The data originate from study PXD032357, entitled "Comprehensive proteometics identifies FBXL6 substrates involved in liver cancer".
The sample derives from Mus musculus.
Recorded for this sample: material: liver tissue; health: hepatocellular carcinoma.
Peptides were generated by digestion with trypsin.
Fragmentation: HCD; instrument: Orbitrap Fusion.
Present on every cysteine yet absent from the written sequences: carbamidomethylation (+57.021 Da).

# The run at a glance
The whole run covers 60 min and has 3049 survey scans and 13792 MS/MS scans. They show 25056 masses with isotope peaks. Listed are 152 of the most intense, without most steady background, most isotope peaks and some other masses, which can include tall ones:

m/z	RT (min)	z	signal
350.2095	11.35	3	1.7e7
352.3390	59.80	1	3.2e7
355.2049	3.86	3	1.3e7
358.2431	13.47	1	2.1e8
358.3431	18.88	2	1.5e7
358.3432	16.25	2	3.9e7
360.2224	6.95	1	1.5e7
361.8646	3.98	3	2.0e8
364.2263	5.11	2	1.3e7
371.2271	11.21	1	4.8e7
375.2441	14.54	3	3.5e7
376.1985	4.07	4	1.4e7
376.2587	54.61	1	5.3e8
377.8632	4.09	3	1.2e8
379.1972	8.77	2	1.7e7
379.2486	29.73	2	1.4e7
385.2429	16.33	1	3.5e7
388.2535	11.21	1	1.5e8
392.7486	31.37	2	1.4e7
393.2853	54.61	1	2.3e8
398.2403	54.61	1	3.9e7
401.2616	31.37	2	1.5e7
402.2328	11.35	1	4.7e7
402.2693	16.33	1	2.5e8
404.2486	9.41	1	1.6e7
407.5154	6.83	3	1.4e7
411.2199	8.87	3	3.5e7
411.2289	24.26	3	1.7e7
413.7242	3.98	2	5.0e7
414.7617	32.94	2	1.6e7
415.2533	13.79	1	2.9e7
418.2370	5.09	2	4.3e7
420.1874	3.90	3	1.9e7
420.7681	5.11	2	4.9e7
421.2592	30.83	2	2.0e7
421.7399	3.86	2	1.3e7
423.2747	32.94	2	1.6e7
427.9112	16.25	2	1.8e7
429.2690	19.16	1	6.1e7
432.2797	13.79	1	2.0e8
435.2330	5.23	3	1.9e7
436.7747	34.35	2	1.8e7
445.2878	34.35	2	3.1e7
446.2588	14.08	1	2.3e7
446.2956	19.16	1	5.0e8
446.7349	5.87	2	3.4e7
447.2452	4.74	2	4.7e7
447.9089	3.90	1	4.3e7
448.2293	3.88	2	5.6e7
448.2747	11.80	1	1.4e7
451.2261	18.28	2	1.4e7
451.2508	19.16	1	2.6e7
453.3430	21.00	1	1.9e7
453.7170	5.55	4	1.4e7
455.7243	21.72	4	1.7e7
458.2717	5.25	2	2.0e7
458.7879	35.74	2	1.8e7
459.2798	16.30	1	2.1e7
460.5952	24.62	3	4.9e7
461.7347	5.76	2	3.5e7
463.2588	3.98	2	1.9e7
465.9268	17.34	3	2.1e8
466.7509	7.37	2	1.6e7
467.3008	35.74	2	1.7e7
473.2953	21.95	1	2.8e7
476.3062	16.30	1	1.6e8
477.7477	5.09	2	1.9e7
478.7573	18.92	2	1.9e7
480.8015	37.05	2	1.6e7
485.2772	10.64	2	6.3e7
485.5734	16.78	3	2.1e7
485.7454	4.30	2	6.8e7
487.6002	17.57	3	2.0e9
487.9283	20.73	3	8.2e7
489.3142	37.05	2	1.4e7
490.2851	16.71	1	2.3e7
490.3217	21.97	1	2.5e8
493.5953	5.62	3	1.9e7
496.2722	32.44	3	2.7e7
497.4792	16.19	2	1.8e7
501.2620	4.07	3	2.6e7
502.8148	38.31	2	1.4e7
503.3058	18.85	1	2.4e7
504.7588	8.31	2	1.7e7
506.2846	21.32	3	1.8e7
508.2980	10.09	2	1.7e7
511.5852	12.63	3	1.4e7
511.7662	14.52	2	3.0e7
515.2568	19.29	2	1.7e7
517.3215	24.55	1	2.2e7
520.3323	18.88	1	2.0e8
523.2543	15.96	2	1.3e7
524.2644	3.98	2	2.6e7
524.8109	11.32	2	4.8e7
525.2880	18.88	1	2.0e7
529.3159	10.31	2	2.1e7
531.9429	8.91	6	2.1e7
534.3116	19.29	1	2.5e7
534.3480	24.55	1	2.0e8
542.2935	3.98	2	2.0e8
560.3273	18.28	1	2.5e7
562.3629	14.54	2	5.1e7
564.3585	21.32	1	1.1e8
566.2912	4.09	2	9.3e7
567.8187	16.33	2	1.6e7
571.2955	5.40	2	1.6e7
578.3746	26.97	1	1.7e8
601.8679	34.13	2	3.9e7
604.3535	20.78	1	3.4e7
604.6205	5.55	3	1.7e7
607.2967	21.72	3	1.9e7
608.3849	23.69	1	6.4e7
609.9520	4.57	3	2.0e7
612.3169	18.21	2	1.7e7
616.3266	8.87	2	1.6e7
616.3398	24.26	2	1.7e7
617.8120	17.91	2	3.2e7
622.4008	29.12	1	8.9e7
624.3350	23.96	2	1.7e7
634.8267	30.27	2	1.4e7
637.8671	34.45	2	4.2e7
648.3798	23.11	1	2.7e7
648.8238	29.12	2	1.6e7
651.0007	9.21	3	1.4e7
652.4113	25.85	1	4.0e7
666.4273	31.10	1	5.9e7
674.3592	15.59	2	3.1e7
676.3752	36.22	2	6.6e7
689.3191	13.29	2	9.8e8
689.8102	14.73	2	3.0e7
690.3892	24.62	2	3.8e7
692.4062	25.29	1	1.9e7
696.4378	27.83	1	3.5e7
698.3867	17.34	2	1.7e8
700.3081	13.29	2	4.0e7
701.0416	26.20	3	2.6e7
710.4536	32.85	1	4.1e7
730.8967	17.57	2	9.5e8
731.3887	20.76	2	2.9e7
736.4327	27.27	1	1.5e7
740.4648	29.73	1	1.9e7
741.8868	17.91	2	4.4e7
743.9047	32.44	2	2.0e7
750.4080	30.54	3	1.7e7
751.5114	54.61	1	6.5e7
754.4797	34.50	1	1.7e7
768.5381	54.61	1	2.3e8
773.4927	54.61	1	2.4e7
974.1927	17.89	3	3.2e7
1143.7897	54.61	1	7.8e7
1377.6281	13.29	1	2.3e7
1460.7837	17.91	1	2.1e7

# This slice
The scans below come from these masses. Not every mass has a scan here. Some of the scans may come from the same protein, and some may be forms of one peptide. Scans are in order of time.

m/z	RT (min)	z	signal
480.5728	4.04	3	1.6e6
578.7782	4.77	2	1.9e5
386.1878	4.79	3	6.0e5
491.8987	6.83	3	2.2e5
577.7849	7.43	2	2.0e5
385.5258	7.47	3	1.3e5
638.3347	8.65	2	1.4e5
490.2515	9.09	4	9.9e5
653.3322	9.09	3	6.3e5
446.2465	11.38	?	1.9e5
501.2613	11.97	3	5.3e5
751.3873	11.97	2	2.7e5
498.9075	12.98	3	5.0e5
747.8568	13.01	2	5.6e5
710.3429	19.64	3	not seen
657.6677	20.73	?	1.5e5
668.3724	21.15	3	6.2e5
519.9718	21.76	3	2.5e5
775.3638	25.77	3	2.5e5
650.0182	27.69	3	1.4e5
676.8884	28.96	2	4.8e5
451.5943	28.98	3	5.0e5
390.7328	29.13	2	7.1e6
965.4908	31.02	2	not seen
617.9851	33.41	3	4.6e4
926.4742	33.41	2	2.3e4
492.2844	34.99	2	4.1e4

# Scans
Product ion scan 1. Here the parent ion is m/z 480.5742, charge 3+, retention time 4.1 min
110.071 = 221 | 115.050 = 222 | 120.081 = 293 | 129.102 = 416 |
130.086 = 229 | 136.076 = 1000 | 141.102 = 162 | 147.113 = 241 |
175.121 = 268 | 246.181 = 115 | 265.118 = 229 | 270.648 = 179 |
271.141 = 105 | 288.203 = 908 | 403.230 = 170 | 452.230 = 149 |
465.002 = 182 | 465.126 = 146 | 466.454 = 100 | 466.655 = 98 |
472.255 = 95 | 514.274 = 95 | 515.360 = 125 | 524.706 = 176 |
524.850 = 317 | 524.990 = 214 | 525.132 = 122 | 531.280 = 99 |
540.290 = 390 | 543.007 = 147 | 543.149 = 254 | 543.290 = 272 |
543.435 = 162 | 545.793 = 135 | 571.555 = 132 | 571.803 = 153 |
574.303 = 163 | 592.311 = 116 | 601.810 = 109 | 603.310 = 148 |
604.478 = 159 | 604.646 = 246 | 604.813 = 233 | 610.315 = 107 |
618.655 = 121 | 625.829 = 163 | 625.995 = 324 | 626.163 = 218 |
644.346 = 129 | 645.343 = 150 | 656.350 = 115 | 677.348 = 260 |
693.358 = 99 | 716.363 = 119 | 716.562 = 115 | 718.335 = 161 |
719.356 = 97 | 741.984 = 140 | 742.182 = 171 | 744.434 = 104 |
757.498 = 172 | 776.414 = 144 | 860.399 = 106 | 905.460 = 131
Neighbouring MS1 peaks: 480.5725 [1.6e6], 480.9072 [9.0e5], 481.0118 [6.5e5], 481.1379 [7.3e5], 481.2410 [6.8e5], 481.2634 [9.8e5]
Identified fragments: 175.121 y1, 288.203 y2, 403.230 y3, 540.290 y4, 270.648 y4^2, 677.348 y5, 776.414 y6, 905.460 y7, 574.303 y8^2, 265.118 a2, 110.071 Imm-H, 136.076 Imm-Y
Candidate: YEK(+114.04)EVHHDIR 99%
Protein: Coxsackievirus and adenovirus receptor homolog (Cxadr, P97792)

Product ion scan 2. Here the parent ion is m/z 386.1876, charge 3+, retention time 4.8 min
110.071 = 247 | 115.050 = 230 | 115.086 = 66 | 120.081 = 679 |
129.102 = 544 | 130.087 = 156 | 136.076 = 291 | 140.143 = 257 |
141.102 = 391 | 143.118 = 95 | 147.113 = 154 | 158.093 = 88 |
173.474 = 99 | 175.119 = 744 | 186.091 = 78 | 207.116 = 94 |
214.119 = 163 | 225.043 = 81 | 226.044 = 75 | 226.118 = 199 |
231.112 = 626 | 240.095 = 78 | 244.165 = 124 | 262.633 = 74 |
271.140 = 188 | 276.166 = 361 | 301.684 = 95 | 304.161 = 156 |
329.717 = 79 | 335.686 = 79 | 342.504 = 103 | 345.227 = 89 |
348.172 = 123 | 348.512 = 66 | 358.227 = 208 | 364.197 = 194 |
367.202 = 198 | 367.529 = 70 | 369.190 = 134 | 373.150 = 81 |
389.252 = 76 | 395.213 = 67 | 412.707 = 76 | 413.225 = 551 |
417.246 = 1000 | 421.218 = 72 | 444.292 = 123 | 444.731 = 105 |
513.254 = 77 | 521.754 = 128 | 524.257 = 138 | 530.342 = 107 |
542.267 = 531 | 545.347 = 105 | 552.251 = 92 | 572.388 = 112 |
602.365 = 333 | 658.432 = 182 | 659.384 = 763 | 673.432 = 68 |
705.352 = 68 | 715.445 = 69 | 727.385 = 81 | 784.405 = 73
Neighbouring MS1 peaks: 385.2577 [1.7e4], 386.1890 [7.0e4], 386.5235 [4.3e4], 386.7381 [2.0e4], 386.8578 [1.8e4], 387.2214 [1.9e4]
Identified fragments: 175.119 y1, 276.166 y2, 413.225 y3, 207.116 y3^2, 542.267 y4, 784.405 y5, 373.150 b3, 158.093 y1-NH3, 395.213 y3-H2O, 524.257 y4-H2O, 262.633 y4-H2O^2, 231.112 a2, 110.071 Imm-H, 120.081 Imm-F
Candidate: (-17.03)-QFNK(+114.04)EHTR 99%
Protein: Serpin B6 (Serpinb6, Q60854)

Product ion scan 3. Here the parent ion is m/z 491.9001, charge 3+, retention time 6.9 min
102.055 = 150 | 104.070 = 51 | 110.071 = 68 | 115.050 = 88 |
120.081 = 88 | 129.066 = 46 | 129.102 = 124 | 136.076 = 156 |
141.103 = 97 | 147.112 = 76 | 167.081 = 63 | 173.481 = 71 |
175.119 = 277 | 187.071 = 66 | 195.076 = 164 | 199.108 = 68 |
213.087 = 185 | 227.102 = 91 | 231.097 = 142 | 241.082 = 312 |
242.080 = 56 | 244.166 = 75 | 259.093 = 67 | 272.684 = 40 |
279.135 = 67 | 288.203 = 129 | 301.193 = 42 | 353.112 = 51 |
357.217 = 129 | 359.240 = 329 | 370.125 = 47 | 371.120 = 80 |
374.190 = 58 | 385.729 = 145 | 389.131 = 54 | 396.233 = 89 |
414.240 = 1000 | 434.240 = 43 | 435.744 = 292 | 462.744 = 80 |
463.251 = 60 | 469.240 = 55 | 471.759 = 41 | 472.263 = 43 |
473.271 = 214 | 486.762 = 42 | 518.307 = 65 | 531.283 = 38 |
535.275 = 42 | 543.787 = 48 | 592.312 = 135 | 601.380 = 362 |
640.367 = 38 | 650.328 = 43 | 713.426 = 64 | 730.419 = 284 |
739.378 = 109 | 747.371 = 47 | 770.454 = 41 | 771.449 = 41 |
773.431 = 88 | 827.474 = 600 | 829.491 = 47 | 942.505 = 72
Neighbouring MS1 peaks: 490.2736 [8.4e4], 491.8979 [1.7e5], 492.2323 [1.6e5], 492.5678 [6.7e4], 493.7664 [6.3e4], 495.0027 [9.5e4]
Identified fragments: 175.119 y1, 288.203 y2, 359.240 y3, 601.380 y4, 301.193 y4^2, 730.419 y5, 827.474 y6, 414.240 y6^2, 942.505 y7, 471.759 y7^2, 543.787 y9^2, 259.093 b2, 462.744 y7-H2O^2, 241.082 b2-H2O, 370.125 b3-H2O, 102.055 a1, 231.097 a2, 187.071 int. EG, 199.108 int. PE-CO, 213.087 int. DP, 227.102 int. PE, 389.131 int. EGSD, 469.240 int. PEK(+114.04), 472.263 y7^2 isotope
Candidate: EEEGSDPEK(+114.04)ALR 99%
Protein: Phospholipid-transporting ATPase ABCA3 (Abca3, Q8R420)

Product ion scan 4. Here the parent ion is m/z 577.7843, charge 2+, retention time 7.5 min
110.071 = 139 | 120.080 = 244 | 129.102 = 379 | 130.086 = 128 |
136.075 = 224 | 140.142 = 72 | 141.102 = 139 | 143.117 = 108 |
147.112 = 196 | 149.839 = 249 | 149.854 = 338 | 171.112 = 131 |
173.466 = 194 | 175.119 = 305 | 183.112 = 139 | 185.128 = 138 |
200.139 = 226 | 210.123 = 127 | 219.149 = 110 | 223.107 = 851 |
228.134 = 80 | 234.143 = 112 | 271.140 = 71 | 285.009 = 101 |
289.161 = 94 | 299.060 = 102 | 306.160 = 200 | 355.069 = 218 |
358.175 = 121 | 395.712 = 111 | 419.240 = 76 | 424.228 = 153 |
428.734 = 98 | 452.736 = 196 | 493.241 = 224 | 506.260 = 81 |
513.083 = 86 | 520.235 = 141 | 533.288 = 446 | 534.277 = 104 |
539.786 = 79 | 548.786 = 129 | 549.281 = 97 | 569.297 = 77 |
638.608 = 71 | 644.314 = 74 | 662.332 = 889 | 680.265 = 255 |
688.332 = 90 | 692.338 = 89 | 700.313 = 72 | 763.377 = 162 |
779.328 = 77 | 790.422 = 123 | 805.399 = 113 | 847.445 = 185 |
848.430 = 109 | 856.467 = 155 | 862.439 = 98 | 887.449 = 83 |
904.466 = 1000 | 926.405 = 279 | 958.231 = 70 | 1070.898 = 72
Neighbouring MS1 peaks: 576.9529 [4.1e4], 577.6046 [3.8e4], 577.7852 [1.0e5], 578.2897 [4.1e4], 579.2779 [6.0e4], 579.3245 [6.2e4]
Identified fragments: 175.119 y1, 306.160 y2, 419.240 y3, 533.288 y4, 662.332 y5, 904.466 y6, 452.736 y6^2, 534.277 y7^2, 493.241 b3, 644.314 y5-H2O, 887.449 y6-NH3, 223.107 a2, 136.075 Imm-Y
Candidate: SYK(+114.04)ENIMR 99%
Protein: UDP-glucuronosyltransferase 1A1 (Ugt1a1, Q63886) (or a close relative)

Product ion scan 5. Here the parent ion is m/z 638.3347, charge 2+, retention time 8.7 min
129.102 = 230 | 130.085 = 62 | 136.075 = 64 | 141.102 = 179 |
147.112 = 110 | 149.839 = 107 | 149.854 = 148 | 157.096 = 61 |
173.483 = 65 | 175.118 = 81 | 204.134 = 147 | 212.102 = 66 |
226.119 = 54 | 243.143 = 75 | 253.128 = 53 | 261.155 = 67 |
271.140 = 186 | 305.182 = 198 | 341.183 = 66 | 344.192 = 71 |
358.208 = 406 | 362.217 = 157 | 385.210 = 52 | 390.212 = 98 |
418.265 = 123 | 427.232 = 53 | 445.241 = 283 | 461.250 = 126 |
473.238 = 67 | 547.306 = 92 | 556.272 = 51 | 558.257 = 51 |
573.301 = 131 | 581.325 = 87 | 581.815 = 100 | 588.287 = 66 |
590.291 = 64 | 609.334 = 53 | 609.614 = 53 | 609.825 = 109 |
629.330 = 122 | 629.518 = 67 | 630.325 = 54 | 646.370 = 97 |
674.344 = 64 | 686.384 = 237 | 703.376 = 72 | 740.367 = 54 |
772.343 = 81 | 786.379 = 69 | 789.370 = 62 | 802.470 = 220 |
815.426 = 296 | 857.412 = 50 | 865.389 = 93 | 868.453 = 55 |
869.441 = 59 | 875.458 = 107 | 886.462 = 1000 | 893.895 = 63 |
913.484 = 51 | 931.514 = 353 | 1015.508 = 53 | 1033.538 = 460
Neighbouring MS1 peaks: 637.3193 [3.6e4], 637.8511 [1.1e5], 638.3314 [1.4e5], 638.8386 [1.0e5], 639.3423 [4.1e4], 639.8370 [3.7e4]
Identified fragments: 147.112 y1, 261.155 y2, 358.208 y3, 445.241 y4, 573.301 y5, 686.384 y6, 815.426 y7, 886.462 y8, 1033.538 y9, 390.212 b2, 461.250 b3, 590.291 b4, 703.376 b5, 1015.508 b8, 129.102 y1-H2O, 130.085 y1-NH3, 243.143 y2-H2O, 341.183 y3-NH3, 427.232 y4-H2O, 556.272 y5-NH3, 868.453 y8-H2O, 869.441 y8-NH3, 362.217 a2, 629.330 precursor-H2O^2, 212.102 int. PN
Candidate: K(+114.04)FAELQSPNK 90%
Protein: Cytosolic non-specific dipeptidase (Cndp2, Q9D1A2)

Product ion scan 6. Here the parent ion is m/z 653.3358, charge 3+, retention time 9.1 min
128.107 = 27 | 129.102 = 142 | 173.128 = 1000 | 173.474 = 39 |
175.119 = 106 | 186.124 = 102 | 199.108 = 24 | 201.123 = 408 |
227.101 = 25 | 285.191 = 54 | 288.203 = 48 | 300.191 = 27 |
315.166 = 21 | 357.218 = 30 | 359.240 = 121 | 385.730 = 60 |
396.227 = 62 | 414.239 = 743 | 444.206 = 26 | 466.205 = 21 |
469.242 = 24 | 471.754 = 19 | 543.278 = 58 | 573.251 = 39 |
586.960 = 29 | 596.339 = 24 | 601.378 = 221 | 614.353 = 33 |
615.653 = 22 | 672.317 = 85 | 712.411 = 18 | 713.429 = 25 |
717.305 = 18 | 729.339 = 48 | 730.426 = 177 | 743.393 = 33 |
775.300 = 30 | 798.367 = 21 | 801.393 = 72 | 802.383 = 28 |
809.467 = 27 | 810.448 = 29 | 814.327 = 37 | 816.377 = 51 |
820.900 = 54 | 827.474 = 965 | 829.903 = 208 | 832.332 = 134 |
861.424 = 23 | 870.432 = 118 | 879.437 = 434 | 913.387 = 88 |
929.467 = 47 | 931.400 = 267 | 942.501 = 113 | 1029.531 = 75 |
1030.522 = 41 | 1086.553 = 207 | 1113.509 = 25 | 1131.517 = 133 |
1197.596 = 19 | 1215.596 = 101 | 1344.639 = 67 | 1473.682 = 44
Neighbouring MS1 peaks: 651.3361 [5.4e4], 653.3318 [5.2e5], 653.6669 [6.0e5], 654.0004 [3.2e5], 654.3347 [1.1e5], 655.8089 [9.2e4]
Compared with scan 3, this peptide measures about 484.31 Da heavier. Recurring here: scan 3's y2, y3, y4, y5, y6, y6^2, y7 and y7^2. Shifted by that mass: that scan's b2 to 743.393 (b7 here).
Identified fragments: 175.119 y1, 288.203 y2, 359.240 y3, 601.378 y4, 730.426 y5, 827.474 y6, 414.239 y6^2, 942.501 y7, 471.754 y7^2, 1029.531 y8, 1086.553 y9, 1215.596 y10, 1344.639 y11, 1473.682 y12, 801.393 y13^2, 829.903 y14^2, 879.437 y15^2, 201.123 b2, 300.191 b3, 614.353 b6, 743.393 b7, 1131.517 b11, 712.411 y5-H2O, 809.467 y6-H2O, 810.448 y6-NH3, 1197.596 y10-H2O, 820.900 y14-H2O^2, 870.432 y15-H2O^2, 596.339 b6-H2O, 1113.509 b11-H2O, 173.128 a2, 186.124 int. GK, 199.108 int. PE-CO, 227.101 int. PE, 285.191 int. VGK, 315.166 int. GKE, 444.206 int. GKEE, 469.242 int. PEK(+114.04)
Candidate: TVVGKEEEGSDPEK(+114.04)ALR 90%
Protein: Phospholipid-transporting ATPase ABCA3 (Abca3, Q8R420)

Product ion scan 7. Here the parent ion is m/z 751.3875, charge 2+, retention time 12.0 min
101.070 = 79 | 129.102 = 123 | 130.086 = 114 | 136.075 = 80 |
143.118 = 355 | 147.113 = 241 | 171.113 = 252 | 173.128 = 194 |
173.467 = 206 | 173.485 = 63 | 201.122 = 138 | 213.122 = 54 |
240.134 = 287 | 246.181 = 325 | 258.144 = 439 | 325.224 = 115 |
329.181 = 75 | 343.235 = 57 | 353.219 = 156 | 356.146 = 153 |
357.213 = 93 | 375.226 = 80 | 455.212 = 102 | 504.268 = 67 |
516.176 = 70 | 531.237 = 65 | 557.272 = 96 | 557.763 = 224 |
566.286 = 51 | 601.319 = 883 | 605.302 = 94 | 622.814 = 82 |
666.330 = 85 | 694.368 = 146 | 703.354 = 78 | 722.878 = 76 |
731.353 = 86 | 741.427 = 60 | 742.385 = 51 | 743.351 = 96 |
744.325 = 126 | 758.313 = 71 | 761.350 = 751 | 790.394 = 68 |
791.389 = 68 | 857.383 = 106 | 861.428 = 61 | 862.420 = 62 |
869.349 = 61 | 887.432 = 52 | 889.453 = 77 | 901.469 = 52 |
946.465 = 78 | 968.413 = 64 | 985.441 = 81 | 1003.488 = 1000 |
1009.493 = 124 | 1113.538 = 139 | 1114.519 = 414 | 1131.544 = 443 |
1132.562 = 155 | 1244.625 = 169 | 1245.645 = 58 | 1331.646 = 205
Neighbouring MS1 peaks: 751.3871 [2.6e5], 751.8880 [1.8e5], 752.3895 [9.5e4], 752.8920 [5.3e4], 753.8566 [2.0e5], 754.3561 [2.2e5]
Identified fragments: 147.113 y1, 246.181 y2, 375.226 y3, 504.268 y4, 601.319 y5, 761.350 y6, 1003.488 y7, 1131.544 y8, 566.286 y8^2, 1244.625 y9, 622.814 y9^2, 1331.646 y10, 666.330 y10^2, 722.878 y11^2, 171.113 b2, 258.144 b3, 741.427 b6, 901.469 b7, 129.102 y1-H2O, 130.086 y1-NH3, 357.213 y3-H2O, 743.351 y6-H2O, 744.325 y6-NH3, 1113.538 y8-H2O, 1114.519 y8-NH3, 557.272 y8-H2O^2, 557.763 y8-NH3^2, 240.134 b3-H2O, 353.219 b4-H2O, 143.118 a2, 742.385 precursor-H2O^2, 173.128 int. LS-CO, 201.122 int. LS, 329.181 int. SLQ, 356.146 int. PEE, 455.212 int. PEEV, 516.176 int. CPEE, 531.237 int. QK(+114.04)C, 101.070 Imm-Q
Candidate: GLSLQK(+114.04)CPEEVK 99%
Protein: Phospholipid-transporting ATPase ABCA3 (Abca3, Q8R420)

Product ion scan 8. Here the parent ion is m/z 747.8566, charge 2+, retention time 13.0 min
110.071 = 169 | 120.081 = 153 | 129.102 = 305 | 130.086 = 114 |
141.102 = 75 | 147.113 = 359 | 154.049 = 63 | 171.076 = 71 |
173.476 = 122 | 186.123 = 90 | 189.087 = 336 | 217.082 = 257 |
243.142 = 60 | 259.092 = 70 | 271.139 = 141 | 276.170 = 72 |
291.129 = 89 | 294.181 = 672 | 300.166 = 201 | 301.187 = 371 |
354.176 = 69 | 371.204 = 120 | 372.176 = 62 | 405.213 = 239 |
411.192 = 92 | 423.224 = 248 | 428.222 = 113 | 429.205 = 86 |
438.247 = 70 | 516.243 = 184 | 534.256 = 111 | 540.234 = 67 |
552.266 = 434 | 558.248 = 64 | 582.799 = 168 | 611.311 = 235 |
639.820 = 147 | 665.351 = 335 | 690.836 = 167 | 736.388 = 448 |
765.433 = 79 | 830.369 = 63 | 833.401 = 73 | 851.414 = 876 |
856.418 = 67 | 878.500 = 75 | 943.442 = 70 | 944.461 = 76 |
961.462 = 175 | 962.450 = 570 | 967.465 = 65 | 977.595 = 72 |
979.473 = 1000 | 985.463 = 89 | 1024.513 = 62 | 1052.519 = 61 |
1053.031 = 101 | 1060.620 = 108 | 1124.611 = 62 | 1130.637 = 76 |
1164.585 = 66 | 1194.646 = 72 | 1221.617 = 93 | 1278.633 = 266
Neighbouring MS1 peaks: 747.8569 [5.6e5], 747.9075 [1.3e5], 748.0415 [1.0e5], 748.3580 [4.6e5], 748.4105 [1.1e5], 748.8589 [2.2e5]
Identified fragments: 147.113 y1, 294.181 y2, 423.224 y3, 552.266 y4, 665.351 y5, 736.388 y6, 851.414 y7, 979.473 y8, 1221.617 y9, 611.311 y9^2, 1278.633 y10, 639.820 y10^2, 217.082 b2, 516.243 b4, 830.369 b7, 943.442 b8, 129.102 y1-H2O, 130.086 y1-NH3, 276.170 y2-H2O, 405.213 y3-H2O, 534.256 y4-H2O, 833.401 y7-H2O, 961.462 y8-H2O, 962.450 y8-NH3, 189.087 a2, 259.092 int. EE, 300.166 int. GK(+114.04), 371.204 int. K(+114.04)Q, 372.176 int. LEE, 428.222 int. GK(+114.04)Q, 120.081 Imm-F
Candidate: SEGK(+114.04)QDALEEFK 99%
Protein: Phospholipid-transporting ATPase ABCA3 (Abca3, Q8R420)

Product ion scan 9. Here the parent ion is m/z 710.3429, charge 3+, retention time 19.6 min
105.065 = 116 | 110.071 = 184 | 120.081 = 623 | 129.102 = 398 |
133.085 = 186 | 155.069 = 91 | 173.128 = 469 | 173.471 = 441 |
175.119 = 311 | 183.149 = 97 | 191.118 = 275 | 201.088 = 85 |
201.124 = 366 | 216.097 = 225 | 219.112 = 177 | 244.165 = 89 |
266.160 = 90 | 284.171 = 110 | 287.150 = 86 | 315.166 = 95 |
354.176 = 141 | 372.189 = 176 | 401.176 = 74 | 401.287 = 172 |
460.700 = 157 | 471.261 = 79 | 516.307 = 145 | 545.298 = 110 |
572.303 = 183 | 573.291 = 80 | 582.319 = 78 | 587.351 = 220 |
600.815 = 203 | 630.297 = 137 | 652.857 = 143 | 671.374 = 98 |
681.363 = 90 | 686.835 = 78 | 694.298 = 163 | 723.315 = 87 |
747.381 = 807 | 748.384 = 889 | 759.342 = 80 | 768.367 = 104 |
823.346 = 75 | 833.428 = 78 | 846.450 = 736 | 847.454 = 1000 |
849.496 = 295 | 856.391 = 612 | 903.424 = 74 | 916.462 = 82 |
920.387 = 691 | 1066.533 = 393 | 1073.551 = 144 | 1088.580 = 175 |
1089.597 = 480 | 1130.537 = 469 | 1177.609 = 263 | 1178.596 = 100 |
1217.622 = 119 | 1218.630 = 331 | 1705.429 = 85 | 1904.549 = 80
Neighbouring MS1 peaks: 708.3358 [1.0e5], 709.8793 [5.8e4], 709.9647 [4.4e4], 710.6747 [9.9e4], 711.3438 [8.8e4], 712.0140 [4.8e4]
Identified fragments: 175.119 y1, 694.298 y5, 823.346 y6, 920.387 y7, 460.700 y7^2, 1130.537 y9, 686.835 y10^2, 216.097 b2, 401.176 b4, 630.297 y5-CH4SO, 759.342 y6-CH4SO, 856.391 y7-CH4SO, 1066.533 y9-CH4SO
Candidate: SQGQLNEK(+114.04)PLPEGWEM(+15.99)R 90%
Protein: E3 ubiquitin-protein ligase Itchy (Itch, Q8C863)

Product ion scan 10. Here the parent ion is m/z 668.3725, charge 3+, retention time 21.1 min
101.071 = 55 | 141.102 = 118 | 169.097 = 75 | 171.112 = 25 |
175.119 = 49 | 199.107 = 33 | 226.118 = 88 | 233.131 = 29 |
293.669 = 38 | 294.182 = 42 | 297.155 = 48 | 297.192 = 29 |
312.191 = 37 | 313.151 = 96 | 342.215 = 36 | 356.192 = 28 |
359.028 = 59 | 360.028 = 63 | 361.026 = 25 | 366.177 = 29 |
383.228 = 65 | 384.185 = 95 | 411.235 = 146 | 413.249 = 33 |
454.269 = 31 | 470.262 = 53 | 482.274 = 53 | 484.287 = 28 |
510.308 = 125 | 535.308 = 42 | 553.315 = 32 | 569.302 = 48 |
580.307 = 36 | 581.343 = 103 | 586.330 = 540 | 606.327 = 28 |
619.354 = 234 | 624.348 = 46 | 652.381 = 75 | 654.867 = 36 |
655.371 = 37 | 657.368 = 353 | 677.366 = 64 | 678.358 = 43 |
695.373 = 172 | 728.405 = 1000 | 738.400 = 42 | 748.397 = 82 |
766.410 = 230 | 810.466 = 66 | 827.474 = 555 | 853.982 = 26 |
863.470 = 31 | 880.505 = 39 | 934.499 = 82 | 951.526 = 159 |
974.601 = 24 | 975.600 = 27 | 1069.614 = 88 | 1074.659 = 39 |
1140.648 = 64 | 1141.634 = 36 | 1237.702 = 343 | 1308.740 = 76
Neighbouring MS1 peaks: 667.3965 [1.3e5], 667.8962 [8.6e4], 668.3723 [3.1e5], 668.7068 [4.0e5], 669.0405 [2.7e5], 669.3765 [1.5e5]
Identified fragments: 175.119 y1, 586.330 y5, 293.669 y5^2, 657.368 y6, 728.405 y7, 827.474 y8, 1069.614 y9, 535.308 y9^2, 1140.648 y10, 1237.702 y11, 619.354 y11^2, 1308.740 y12, 654.867 y12^2, 810.466 y15^2, 853.982 y16^2, 169.097 b2, 297.155 b3, 384.185 b4, 695.373 b7, 766.410 b8, 863.470 b9, 934.499 b10, 569.302 y5-NH3, 356.192 y7-NH3^2, 366.177 b4-H2O, 677.366 b7-H2O, 748.397 b8-H2O, 580.307 b11-NH3^2, 141.102 a2, 171.112 int. VA, 199.107 int. PT, 226.118 int. PQ, 294.182 int. PTL-H2O, 312.191 int. PTL, 313.151 int. PQS, 342.215 int. K(+114.04)V, 383.228 int. PTLA, 411.235 int. PAK(+114.04), 413.249 int. AK(+114.04)V, 482.274 int. APAK(+114.04), 484.287 int. AK(+114.04)VA, 581.343 int. PAK(+114.04)VA, 652.381 int. PAK(+114.04)VAA, 101.071 Imm-Q, 655.371 y12^2 isotope
Candidate: APQSPTLAPAK(+114.04)VAAPNLSR 99%
Protein: Coxsackievirus and adenovirus receptor homolog (Cxadr, P97792)

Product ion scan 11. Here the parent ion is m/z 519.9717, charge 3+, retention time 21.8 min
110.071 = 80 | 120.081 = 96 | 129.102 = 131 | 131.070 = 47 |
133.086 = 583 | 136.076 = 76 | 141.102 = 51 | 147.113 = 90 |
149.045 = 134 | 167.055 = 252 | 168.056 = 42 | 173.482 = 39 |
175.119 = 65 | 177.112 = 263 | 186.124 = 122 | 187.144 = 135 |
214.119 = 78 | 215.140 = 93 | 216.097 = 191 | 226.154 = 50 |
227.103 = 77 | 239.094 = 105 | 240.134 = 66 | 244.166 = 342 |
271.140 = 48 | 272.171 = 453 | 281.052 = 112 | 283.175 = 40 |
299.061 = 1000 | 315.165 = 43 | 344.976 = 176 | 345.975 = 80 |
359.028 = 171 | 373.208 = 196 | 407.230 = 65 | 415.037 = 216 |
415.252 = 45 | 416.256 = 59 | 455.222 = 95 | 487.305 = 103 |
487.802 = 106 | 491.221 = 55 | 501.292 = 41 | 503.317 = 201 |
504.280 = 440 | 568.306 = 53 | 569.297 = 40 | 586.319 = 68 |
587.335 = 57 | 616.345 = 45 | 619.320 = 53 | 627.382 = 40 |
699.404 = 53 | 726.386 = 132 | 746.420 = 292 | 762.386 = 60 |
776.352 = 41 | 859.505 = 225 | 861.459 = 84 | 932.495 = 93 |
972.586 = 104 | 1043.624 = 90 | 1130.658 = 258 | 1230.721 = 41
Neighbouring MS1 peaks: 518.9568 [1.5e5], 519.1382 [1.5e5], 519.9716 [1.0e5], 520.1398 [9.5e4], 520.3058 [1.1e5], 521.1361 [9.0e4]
Identified fragments: 147.113 y1, 244.166 y2, 407.230 y3, 504.280 y4, 746.420 y5, 859.505 y6, 972.586 y7, 1043.624 y8, 1130.658 y9, 215.140 b2, 586.319 b6, 699.404 b7, 129.102 y1-H2O, 226.154 y2-H2O, 568.306 b6-H2O, 569.297 b6-NH3, 187.144 a2, 315.165 int. TNV, 616.345 int. IK(+114.04)PY, 136.076 Imm-Y
Candidate: ITNVSAIIK(+114.04)PYPK 99%
Protein: Phosphatidylinositol 4-kinase alpha (Pi4ka, E9Q3L2)

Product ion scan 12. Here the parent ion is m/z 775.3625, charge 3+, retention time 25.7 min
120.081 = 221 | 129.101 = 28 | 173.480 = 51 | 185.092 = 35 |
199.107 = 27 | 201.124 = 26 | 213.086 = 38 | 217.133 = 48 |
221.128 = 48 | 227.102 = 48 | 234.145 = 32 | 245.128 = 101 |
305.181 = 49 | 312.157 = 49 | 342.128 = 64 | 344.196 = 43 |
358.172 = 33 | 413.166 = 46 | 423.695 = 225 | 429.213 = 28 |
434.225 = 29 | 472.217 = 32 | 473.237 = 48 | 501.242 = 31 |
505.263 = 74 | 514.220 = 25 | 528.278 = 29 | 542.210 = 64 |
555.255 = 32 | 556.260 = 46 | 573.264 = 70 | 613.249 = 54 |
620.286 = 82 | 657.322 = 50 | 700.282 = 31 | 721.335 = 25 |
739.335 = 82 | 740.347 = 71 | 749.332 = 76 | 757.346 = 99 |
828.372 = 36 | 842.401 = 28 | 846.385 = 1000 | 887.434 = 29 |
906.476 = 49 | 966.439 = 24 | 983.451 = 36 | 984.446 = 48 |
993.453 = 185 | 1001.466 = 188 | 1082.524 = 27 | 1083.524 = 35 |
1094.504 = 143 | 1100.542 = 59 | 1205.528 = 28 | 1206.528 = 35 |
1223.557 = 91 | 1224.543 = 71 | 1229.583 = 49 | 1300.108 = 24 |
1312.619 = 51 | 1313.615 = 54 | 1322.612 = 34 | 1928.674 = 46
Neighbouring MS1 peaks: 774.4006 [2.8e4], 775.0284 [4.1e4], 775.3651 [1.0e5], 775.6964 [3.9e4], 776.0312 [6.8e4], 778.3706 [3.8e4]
Identified fragments: 234.145 y2, 305.181 y3, 434.225 y4, 505.263 y5, 620.286 y6, 749.332 y7, 846.385 y8, 423.695 y8^2, 993.453 y9, 1094.504 y10, 1223.557 y11, 1322.612 y12, 983.451 y18^2, 358.172 b2, 472.217 b3, 573.264 b4, 757.346 b6, 1001.466 b8, 501.242 b8^2, 1100.542 b9, 1229.583 b10, 129.101 y1-H2O, 828.372 y8-H2O, 1205.528 y11-H2O, 1206.528 y11-NH3, 555.255 b4-H2O, 739.335 b6-H2O, 984.446 b8-NH3, 1082.524 b9-H2O, 1083.524 b9-NH3, 1312.619 b11-H2O, 1313.615 b11-NH3, 185.092 int. PS, 199.107 int. TP, 217.133 int. PF-CO, 227.102 int. PE, 245.128 int. PF, 342.128 int. PED, 344.196 int. PFV, 413.166 int. PEDA, 429.213 int. PSPF, 473.237 int. PFVE, 528.278 int. PSPFV, 542.210 int. PEDAE, 613.249 int. PEDAEA, 657.322 int. PSPFVE, 120.081 Imm-F, 556.260 b4-H2O isotope
Candidate: DK(+114.04)NTPSPFVETFPEDAEASK as its M+1 isotope 99%
Protein: Glutamate--cysteine ligase catalytic subunit (Gclc, P97494)

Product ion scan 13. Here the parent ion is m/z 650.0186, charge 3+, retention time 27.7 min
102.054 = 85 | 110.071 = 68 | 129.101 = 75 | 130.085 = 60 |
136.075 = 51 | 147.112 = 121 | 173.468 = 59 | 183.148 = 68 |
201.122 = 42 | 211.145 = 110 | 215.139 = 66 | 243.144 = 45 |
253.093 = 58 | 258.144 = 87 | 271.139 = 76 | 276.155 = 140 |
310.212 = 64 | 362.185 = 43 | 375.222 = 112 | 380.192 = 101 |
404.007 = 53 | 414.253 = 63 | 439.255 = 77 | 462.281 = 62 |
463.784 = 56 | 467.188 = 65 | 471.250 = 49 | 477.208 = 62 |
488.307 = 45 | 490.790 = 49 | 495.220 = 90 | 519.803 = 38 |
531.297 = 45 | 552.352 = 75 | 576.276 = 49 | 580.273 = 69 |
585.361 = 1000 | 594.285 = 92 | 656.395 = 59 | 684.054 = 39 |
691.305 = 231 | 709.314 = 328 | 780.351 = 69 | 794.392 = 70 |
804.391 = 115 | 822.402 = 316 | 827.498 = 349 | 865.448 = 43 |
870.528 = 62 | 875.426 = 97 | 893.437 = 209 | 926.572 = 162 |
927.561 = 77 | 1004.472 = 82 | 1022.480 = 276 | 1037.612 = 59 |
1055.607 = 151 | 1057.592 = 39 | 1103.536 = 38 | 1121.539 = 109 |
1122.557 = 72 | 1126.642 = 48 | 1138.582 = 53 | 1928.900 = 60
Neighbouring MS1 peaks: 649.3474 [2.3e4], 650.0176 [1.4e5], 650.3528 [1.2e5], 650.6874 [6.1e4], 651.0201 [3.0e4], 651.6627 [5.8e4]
Identified fragments: 147.112 y1, 276.155 y2, 375.222 y3, 488.307 y4, 585.361 y5, 827.498 y6, 414.253 y6^2, 926.572 y7, 463.784 y7^2, 1055.607 y8, 1126.642 y9, 380.192 b3, 495.220 b4, 594.285 b5, 709.314 b6, 822.402 b7, 893.437 b8, 1022.480 b9, 1121.539 b10, 129.101 y1-H2O, 130.085 y1-NH3, 258.144 y2-H2O, 362.185 b3-H2O, 477.208 b4-H2O, 576.276 b5-H2O, 691.305 b6-H2O, 804.391 b7-H2O, 875.426 b8-H2O, 1004.472 b9-H2O, 1103.536 b10-H2O, 102.054 a1, 215.139 a2, 183.148 int. PL-CO, 211.145 int. PL, 253.093 int. HD, 310.212 int. PLV, 439.255 int. PLVE, 467.188 int. HDVD, 552.352 int. VK(+114.04)PL, 110.071 Imm-H
Candidate: ELHDVDLAEVK(+114.04)PLVEK 99%
Protein: Protein NDRG1 (Ndrg1, Q62433)

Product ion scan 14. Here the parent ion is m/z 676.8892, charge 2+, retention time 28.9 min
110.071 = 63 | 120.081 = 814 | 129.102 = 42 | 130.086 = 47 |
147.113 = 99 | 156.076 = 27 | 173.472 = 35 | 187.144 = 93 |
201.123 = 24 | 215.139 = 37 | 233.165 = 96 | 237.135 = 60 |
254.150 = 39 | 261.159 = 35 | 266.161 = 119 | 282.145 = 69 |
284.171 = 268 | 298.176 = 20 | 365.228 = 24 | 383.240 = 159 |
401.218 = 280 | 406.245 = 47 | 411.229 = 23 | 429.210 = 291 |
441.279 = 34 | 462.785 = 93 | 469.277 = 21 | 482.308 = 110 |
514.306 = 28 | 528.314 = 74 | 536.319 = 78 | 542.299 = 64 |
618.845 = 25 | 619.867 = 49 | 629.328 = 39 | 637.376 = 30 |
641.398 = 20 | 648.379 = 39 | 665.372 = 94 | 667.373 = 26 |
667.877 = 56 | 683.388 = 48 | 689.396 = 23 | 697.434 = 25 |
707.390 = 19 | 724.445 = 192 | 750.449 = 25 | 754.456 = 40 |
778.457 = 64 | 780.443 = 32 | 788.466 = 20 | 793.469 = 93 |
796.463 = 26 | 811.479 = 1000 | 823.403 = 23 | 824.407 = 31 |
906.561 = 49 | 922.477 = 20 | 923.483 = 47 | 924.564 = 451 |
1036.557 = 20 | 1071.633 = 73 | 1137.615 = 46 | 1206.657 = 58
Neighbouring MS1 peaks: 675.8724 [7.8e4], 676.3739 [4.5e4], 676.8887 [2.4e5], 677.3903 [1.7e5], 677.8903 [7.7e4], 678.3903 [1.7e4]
Identified fragments: 147.113 y1, 284.171 y2, 383.240 y3, 482.308 y4, 724.445 y5, 811.479 y6, 406.245 y6^2, 924.564 y7, 462.785 y7^2, 1071.633 y8, 536.319 y8^2, 282.145 b3, 429.210 b4, 542.299 b5, 629.328 b6, 1206.657 b10, 129.102 y1-H2O, 130.086 y1-NH3, 266.161 y2-H2O, 365.228 y3-H2O, 793.469 y6-H2O, 254.150 a3, 401.218 a4, 667.877 precursor-H2O^2, 201.123 int. LS, 233.165 int. LF-CO, 237.135 int. VH, 261.159 int. LF, 441.279 int. K(+114.04)VV, 528.314 int. SK(+114.04)VV, 110.071 Imm-H, 120.081 Imm-F
Candidate: (-17.03)-QGLFLSK(+114.04)VVHK 99%
Protein: Serpin B6 (Serpinb6, Q60854)

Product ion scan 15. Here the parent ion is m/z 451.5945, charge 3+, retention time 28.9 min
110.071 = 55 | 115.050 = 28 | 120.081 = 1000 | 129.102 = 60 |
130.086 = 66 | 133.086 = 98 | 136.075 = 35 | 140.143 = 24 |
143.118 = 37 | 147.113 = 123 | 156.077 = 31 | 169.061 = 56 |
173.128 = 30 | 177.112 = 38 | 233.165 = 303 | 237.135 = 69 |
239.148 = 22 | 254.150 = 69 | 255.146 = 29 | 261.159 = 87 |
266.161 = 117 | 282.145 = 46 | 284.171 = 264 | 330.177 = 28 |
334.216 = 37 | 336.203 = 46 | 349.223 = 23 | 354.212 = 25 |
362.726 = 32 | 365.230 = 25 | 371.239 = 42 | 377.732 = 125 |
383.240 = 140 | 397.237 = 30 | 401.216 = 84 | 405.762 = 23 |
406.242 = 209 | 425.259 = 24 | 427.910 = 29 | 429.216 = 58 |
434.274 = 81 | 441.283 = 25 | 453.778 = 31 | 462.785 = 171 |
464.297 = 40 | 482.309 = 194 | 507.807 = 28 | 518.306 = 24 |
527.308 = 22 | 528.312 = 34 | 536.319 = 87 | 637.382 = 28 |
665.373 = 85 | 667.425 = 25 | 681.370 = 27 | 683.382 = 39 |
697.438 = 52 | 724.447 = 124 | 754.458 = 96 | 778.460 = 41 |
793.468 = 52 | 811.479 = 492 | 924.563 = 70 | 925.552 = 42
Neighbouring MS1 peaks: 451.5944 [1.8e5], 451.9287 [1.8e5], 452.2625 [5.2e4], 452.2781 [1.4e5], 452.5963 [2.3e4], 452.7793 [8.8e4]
The same neutral mass as scan 14, at another charge and at about the same time. Shared peaks include that scan's y3, y4, y5, y6, y6^2, y7, y7^2 and y8^2.
Identified fragments: 147.113 y1, 284.171 y2, 383.240 y3, 482.309 y4, 724.447 y5, 362.726 y5^2, 811.479 y6, 406.242 y6^2, 924.563 y7, 462.785 y7^2, 536.319 y8^2, 169.061 b2, 282.145 b3, 429.216 b4, 129.102 y1-H2O, 130.086 y1-NH3, 266.161 y2-H2O, 365.230 y3-H2O, 464.297 y4-H2O, 354.212 y5-NH3^2, 793.468 y6-H2O, 397.237 y6-H2O^2, 453.778 y7-H2O^2, 527.308 y8-H2O^2, 254.150 a3, 401.216 a4, 233.165 int. LF-CO, 237.135 int. VH, 261.159 int. LF, 330.177 int. SK(+114.04), 336.203 int. VVH, 441.283 int. K(+114.04)VV, 528.312 int. SK(+114.04)VV, 110.071 Imm-H, 120.081 Imm-F
Candidate: (-17.03)-QGLFLSK(+114.04)VVHK 99%
Protein: Serpin B6 (Serpinb6, Q60854)

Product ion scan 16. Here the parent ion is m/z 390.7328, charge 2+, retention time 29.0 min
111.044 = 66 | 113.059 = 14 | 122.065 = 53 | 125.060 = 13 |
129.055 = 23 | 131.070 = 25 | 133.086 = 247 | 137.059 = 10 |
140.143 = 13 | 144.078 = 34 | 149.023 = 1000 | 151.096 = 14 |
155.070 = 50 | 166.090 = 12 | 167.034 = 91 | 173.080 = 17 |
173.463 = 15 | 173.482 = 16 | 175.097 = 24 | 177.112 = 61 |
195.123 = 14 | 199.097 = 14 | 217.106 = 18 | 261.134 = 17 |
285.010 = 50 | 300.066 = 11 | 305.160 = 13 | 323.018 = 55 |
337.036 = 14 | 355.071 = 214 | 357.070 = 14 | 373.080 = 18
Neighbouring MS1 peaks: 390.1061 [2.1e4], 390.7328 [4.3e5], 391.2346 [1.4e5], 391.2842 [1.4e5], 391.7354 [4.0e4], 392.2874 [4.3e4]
Identified fragments: none made
Candidate: none found

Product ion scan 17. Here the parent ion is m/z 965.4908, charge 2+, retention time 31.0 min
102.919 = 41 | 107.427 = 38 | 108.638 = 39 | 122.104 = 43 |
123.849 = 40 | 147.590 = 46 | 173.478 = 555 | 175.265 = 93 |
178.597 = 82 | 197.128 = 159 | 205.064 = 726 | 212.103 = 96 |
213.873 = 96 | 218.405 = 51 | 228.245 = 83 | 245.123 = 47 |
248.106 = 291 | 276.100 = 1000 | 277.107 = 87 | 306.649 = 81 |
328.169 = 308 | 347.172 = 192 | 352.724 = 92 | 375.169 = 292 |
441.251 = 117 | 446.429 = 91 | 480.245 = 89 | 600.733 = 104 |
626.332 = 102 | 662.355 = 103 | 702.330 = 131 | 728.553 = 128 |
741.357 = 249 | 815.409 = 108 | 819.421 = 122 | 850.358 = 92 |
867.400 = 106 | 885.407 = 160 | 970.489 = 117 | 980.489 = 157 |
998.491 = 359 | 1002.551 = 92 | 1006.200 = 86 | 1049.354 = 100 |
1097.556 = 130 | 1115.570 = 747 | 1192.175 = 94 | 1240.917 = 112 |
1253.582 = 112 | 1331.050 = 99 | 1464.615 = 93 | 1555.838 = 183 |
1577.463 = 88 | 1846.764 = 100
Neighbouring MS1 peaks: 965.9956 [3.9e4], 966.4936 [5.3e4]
Identified fragments: 819.421 y7, 1115.570 y10, 205.064 b2, 276.100 b3, 375.169 b4, 702.330 b7, 815.409 b8, 1097.556 y10-H2O, 212.103 b3-CH4SO, 248.106 a3, 347.172 a4, 197.128 int. VP, 328.169 int. PVM, 441.251 int. PVMI, 741.357 int. PAQSK(+114.04)D
Candidate: M(+15.99)GAVPVMIPAQSK(+114.04)DGSIV 90%
Protein: Coxsackievirus and adenovirus receptor homolog (Cxadr, P97792)

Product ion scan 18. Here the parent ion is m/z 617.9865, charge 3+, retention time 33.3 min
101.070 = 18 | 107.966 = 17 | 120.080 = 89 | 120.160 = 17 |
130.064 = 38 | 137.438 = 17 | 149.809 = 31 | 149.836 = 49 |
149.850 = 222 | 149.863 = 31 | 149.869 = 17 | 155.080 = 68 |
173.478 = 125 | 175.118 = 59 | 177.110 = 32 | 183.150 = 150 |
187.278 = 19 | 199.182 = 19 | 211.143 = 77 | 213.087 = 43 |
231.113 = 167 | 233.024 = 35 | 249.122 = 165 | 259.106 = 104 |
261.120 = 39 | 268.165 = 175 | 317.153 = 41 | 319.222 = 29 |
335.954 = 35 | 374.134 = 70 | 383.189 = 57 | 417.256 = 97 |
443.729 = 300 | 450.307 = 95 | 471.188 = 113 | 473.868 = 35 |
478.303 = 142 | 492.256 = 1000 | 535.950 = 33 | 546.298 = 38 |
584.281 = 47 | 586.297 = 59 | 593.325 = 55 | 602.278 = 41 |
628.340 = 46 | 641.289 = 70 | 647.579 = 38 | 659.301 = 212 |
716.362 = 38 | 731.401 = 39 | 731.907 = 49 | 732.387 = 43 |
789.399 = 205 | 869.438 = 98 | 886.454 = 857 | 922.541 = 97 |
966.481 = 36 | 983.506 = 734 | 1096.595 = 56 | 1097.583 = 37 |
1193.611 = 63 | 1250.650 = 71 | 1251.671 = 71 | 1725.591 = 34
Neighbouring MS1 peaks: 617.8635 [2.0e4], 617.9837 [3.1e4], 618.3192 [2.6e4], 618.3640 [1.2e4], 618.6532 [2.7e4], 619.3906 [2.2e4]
Identified fragments: 175.118 y1, 417.256 y2, 546.298 y3, 732.387 y4, 789.399 y5, 886.454 y6, 443.729 y6^2, 983.506 y7, 492.256 y7^2, 1096.595 y8, 1250.650 y10, 602.278 b5, 659.301 b6, 869.438 b8, 966.481 b9, 259.106 b2-H2O, 374.134 b3-H2O, 471.188 b4-H2O, 641.289 b6-H2O, 249.122 a2, 155.080 int. GP, 183.150 int. PL-CO, 211.143 int. PL, 213.087 int. DP, 268.165 int. PLG, 383.189 int. DPLG, 478.303 int. PLGPL, 120.080 Imm-F
Candidate: EFDPLGPLPPGWEK(+114.04)R 99%
Protein: E3 ubiquitin-protein ligase Itchy (Itch, Q8C863)

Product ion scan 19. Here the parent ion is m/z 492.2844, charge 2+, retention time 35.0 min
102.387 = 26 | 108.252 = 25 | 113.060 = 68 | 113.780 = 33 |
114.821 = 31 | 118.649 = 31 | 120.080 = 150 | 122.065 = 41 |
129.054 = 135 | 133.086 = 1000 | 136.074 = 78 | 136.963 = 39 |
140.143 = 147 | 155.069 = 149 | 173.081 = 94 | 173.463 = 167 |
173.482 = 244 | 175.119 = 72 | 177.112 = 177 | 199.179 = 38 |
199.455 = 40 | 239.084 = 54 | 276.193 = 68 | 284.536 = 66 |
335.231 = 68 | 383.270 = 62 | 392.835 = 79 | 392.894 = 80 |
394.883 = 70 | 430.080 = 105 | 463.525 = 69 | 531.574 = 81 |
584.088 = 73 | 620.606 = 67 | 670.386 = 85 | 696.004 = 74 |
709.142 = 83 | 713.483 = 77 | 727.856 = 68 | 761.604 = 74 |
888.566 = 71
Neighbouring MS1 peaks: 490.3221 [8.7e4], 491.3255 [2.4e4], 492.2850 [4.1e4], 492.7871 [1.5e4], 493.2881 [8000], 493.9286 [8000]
Identified fragments: none made
Candidate: no peptide assigned

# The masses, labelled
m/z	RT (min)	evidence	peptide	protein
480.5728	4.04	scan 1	YEK(+114.04)EVHHDIR	Cxadr
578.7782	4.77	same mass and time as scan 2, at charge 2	(-17.03)-QFNK(+114.04)EHTR	Serpinb6
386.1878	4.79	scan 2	(-17.03)-QFNK(+114.04)EHTR	Serpinb6
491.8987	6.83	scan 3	EEEGSDPEK(+114.04)ALR	Abca3
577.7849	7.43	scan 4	SYK(+114.04)ENIMR	Ugt1a1 (or a close relative)
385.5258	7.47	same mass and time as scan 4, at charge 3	SYK(+114.04)ENIMR	Ugt1a1 (or a close relative)
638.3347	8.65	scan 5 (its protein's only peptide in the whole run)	K(+114.04)FAELQSPNK	Cndp2 (rests on one peptide)
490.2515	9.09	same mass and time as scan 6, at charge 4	TVVGKEEEGSDPEK(+114.04)ALR	Abca3
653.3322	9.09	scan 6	TVVGKEEEGSDPEK(+114.04)ALR	Abca3
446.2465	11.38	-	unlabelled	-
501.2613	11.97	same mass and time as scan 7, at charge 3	GLSLQK(+114.04)CPEEVK	Abca3
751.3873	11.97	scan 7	GLSLQK(+114.04)CPEEVK	Abca3
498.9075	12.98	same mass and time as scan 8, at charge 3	SEGK(+114.04)QDALEEFK	Abca3
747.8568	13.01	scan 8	SEGK(+114.04)QDALEEFK	Abca3
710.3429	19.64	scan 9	SQGQLNEK(+114.04)PLPEGWEM(+15.99)R	Itch
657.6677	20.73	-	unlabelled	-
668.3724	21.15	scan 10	APQSPTLAPAK(+114.04)VAAPNLSR	Cxadr
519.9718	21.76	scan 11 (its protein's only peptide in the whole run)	ITNVSAIIK(+114.04)PYPK	Pi4ka (rests on one peptide)
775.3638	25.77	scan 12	DK(+114.04)NTPSPFVETFPEDAEASK as its M+1 isotope	Gclc
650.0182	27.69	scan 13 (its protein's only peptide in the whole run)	ELHDVDLAEVK(+114.04)PLVEK	Ndrg1 (rests on one peptide)
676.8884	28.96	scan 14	(-17.03)-QGLFLSK(+114.04)VVHK	Serpinb6
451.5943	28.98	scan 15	(-17.03)-QGLFLSK(+114.04)VVHK	Serpinb6
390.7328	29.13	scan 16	probably a PEG-type polymer or detergent, one of a series with steps of C2H4O	-
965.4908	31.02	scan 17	M(+15.99)GAVPVMIPAQSK(+114.04)DGSIV	Cxadr
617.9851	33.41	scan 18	EFDPLGPLPPGWEK(+114.04)R	Itch
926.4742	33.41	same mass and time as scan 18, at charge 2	EFDPLGPLPPGWEK(+114.04)R	Itch
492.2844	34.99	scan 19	unlabelled	-

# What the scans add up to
- Scans 1, 10 and 17: 3 peptides of Coxsackievirus and adenovirus receptor homolog (Cxadr, P97792). These scans cover residues 269-278 and 329-365 of its 365 residues.
- Scans 2, 14 and 15: 2 peptides of Serpin B6 (Serpinb6, Q60854). These scans cover residues 178-185 and 310-320 of its 378 residues.
- Scans 3, 6, 7 and 8: 4 peptides of Phospholipid-transporting ATPase ABCA3 (Abca3, Q8R420). These scans cover residues 499-515, 635-646 and 1617-1628 of its 1704 residues.
- Scans 9 and 18: 2 peptides of E3 ubiquitin-protein ligase Itchy (Itch, Q8C863). These scans cover residues 394-408 and 432-448 of its 864 residues.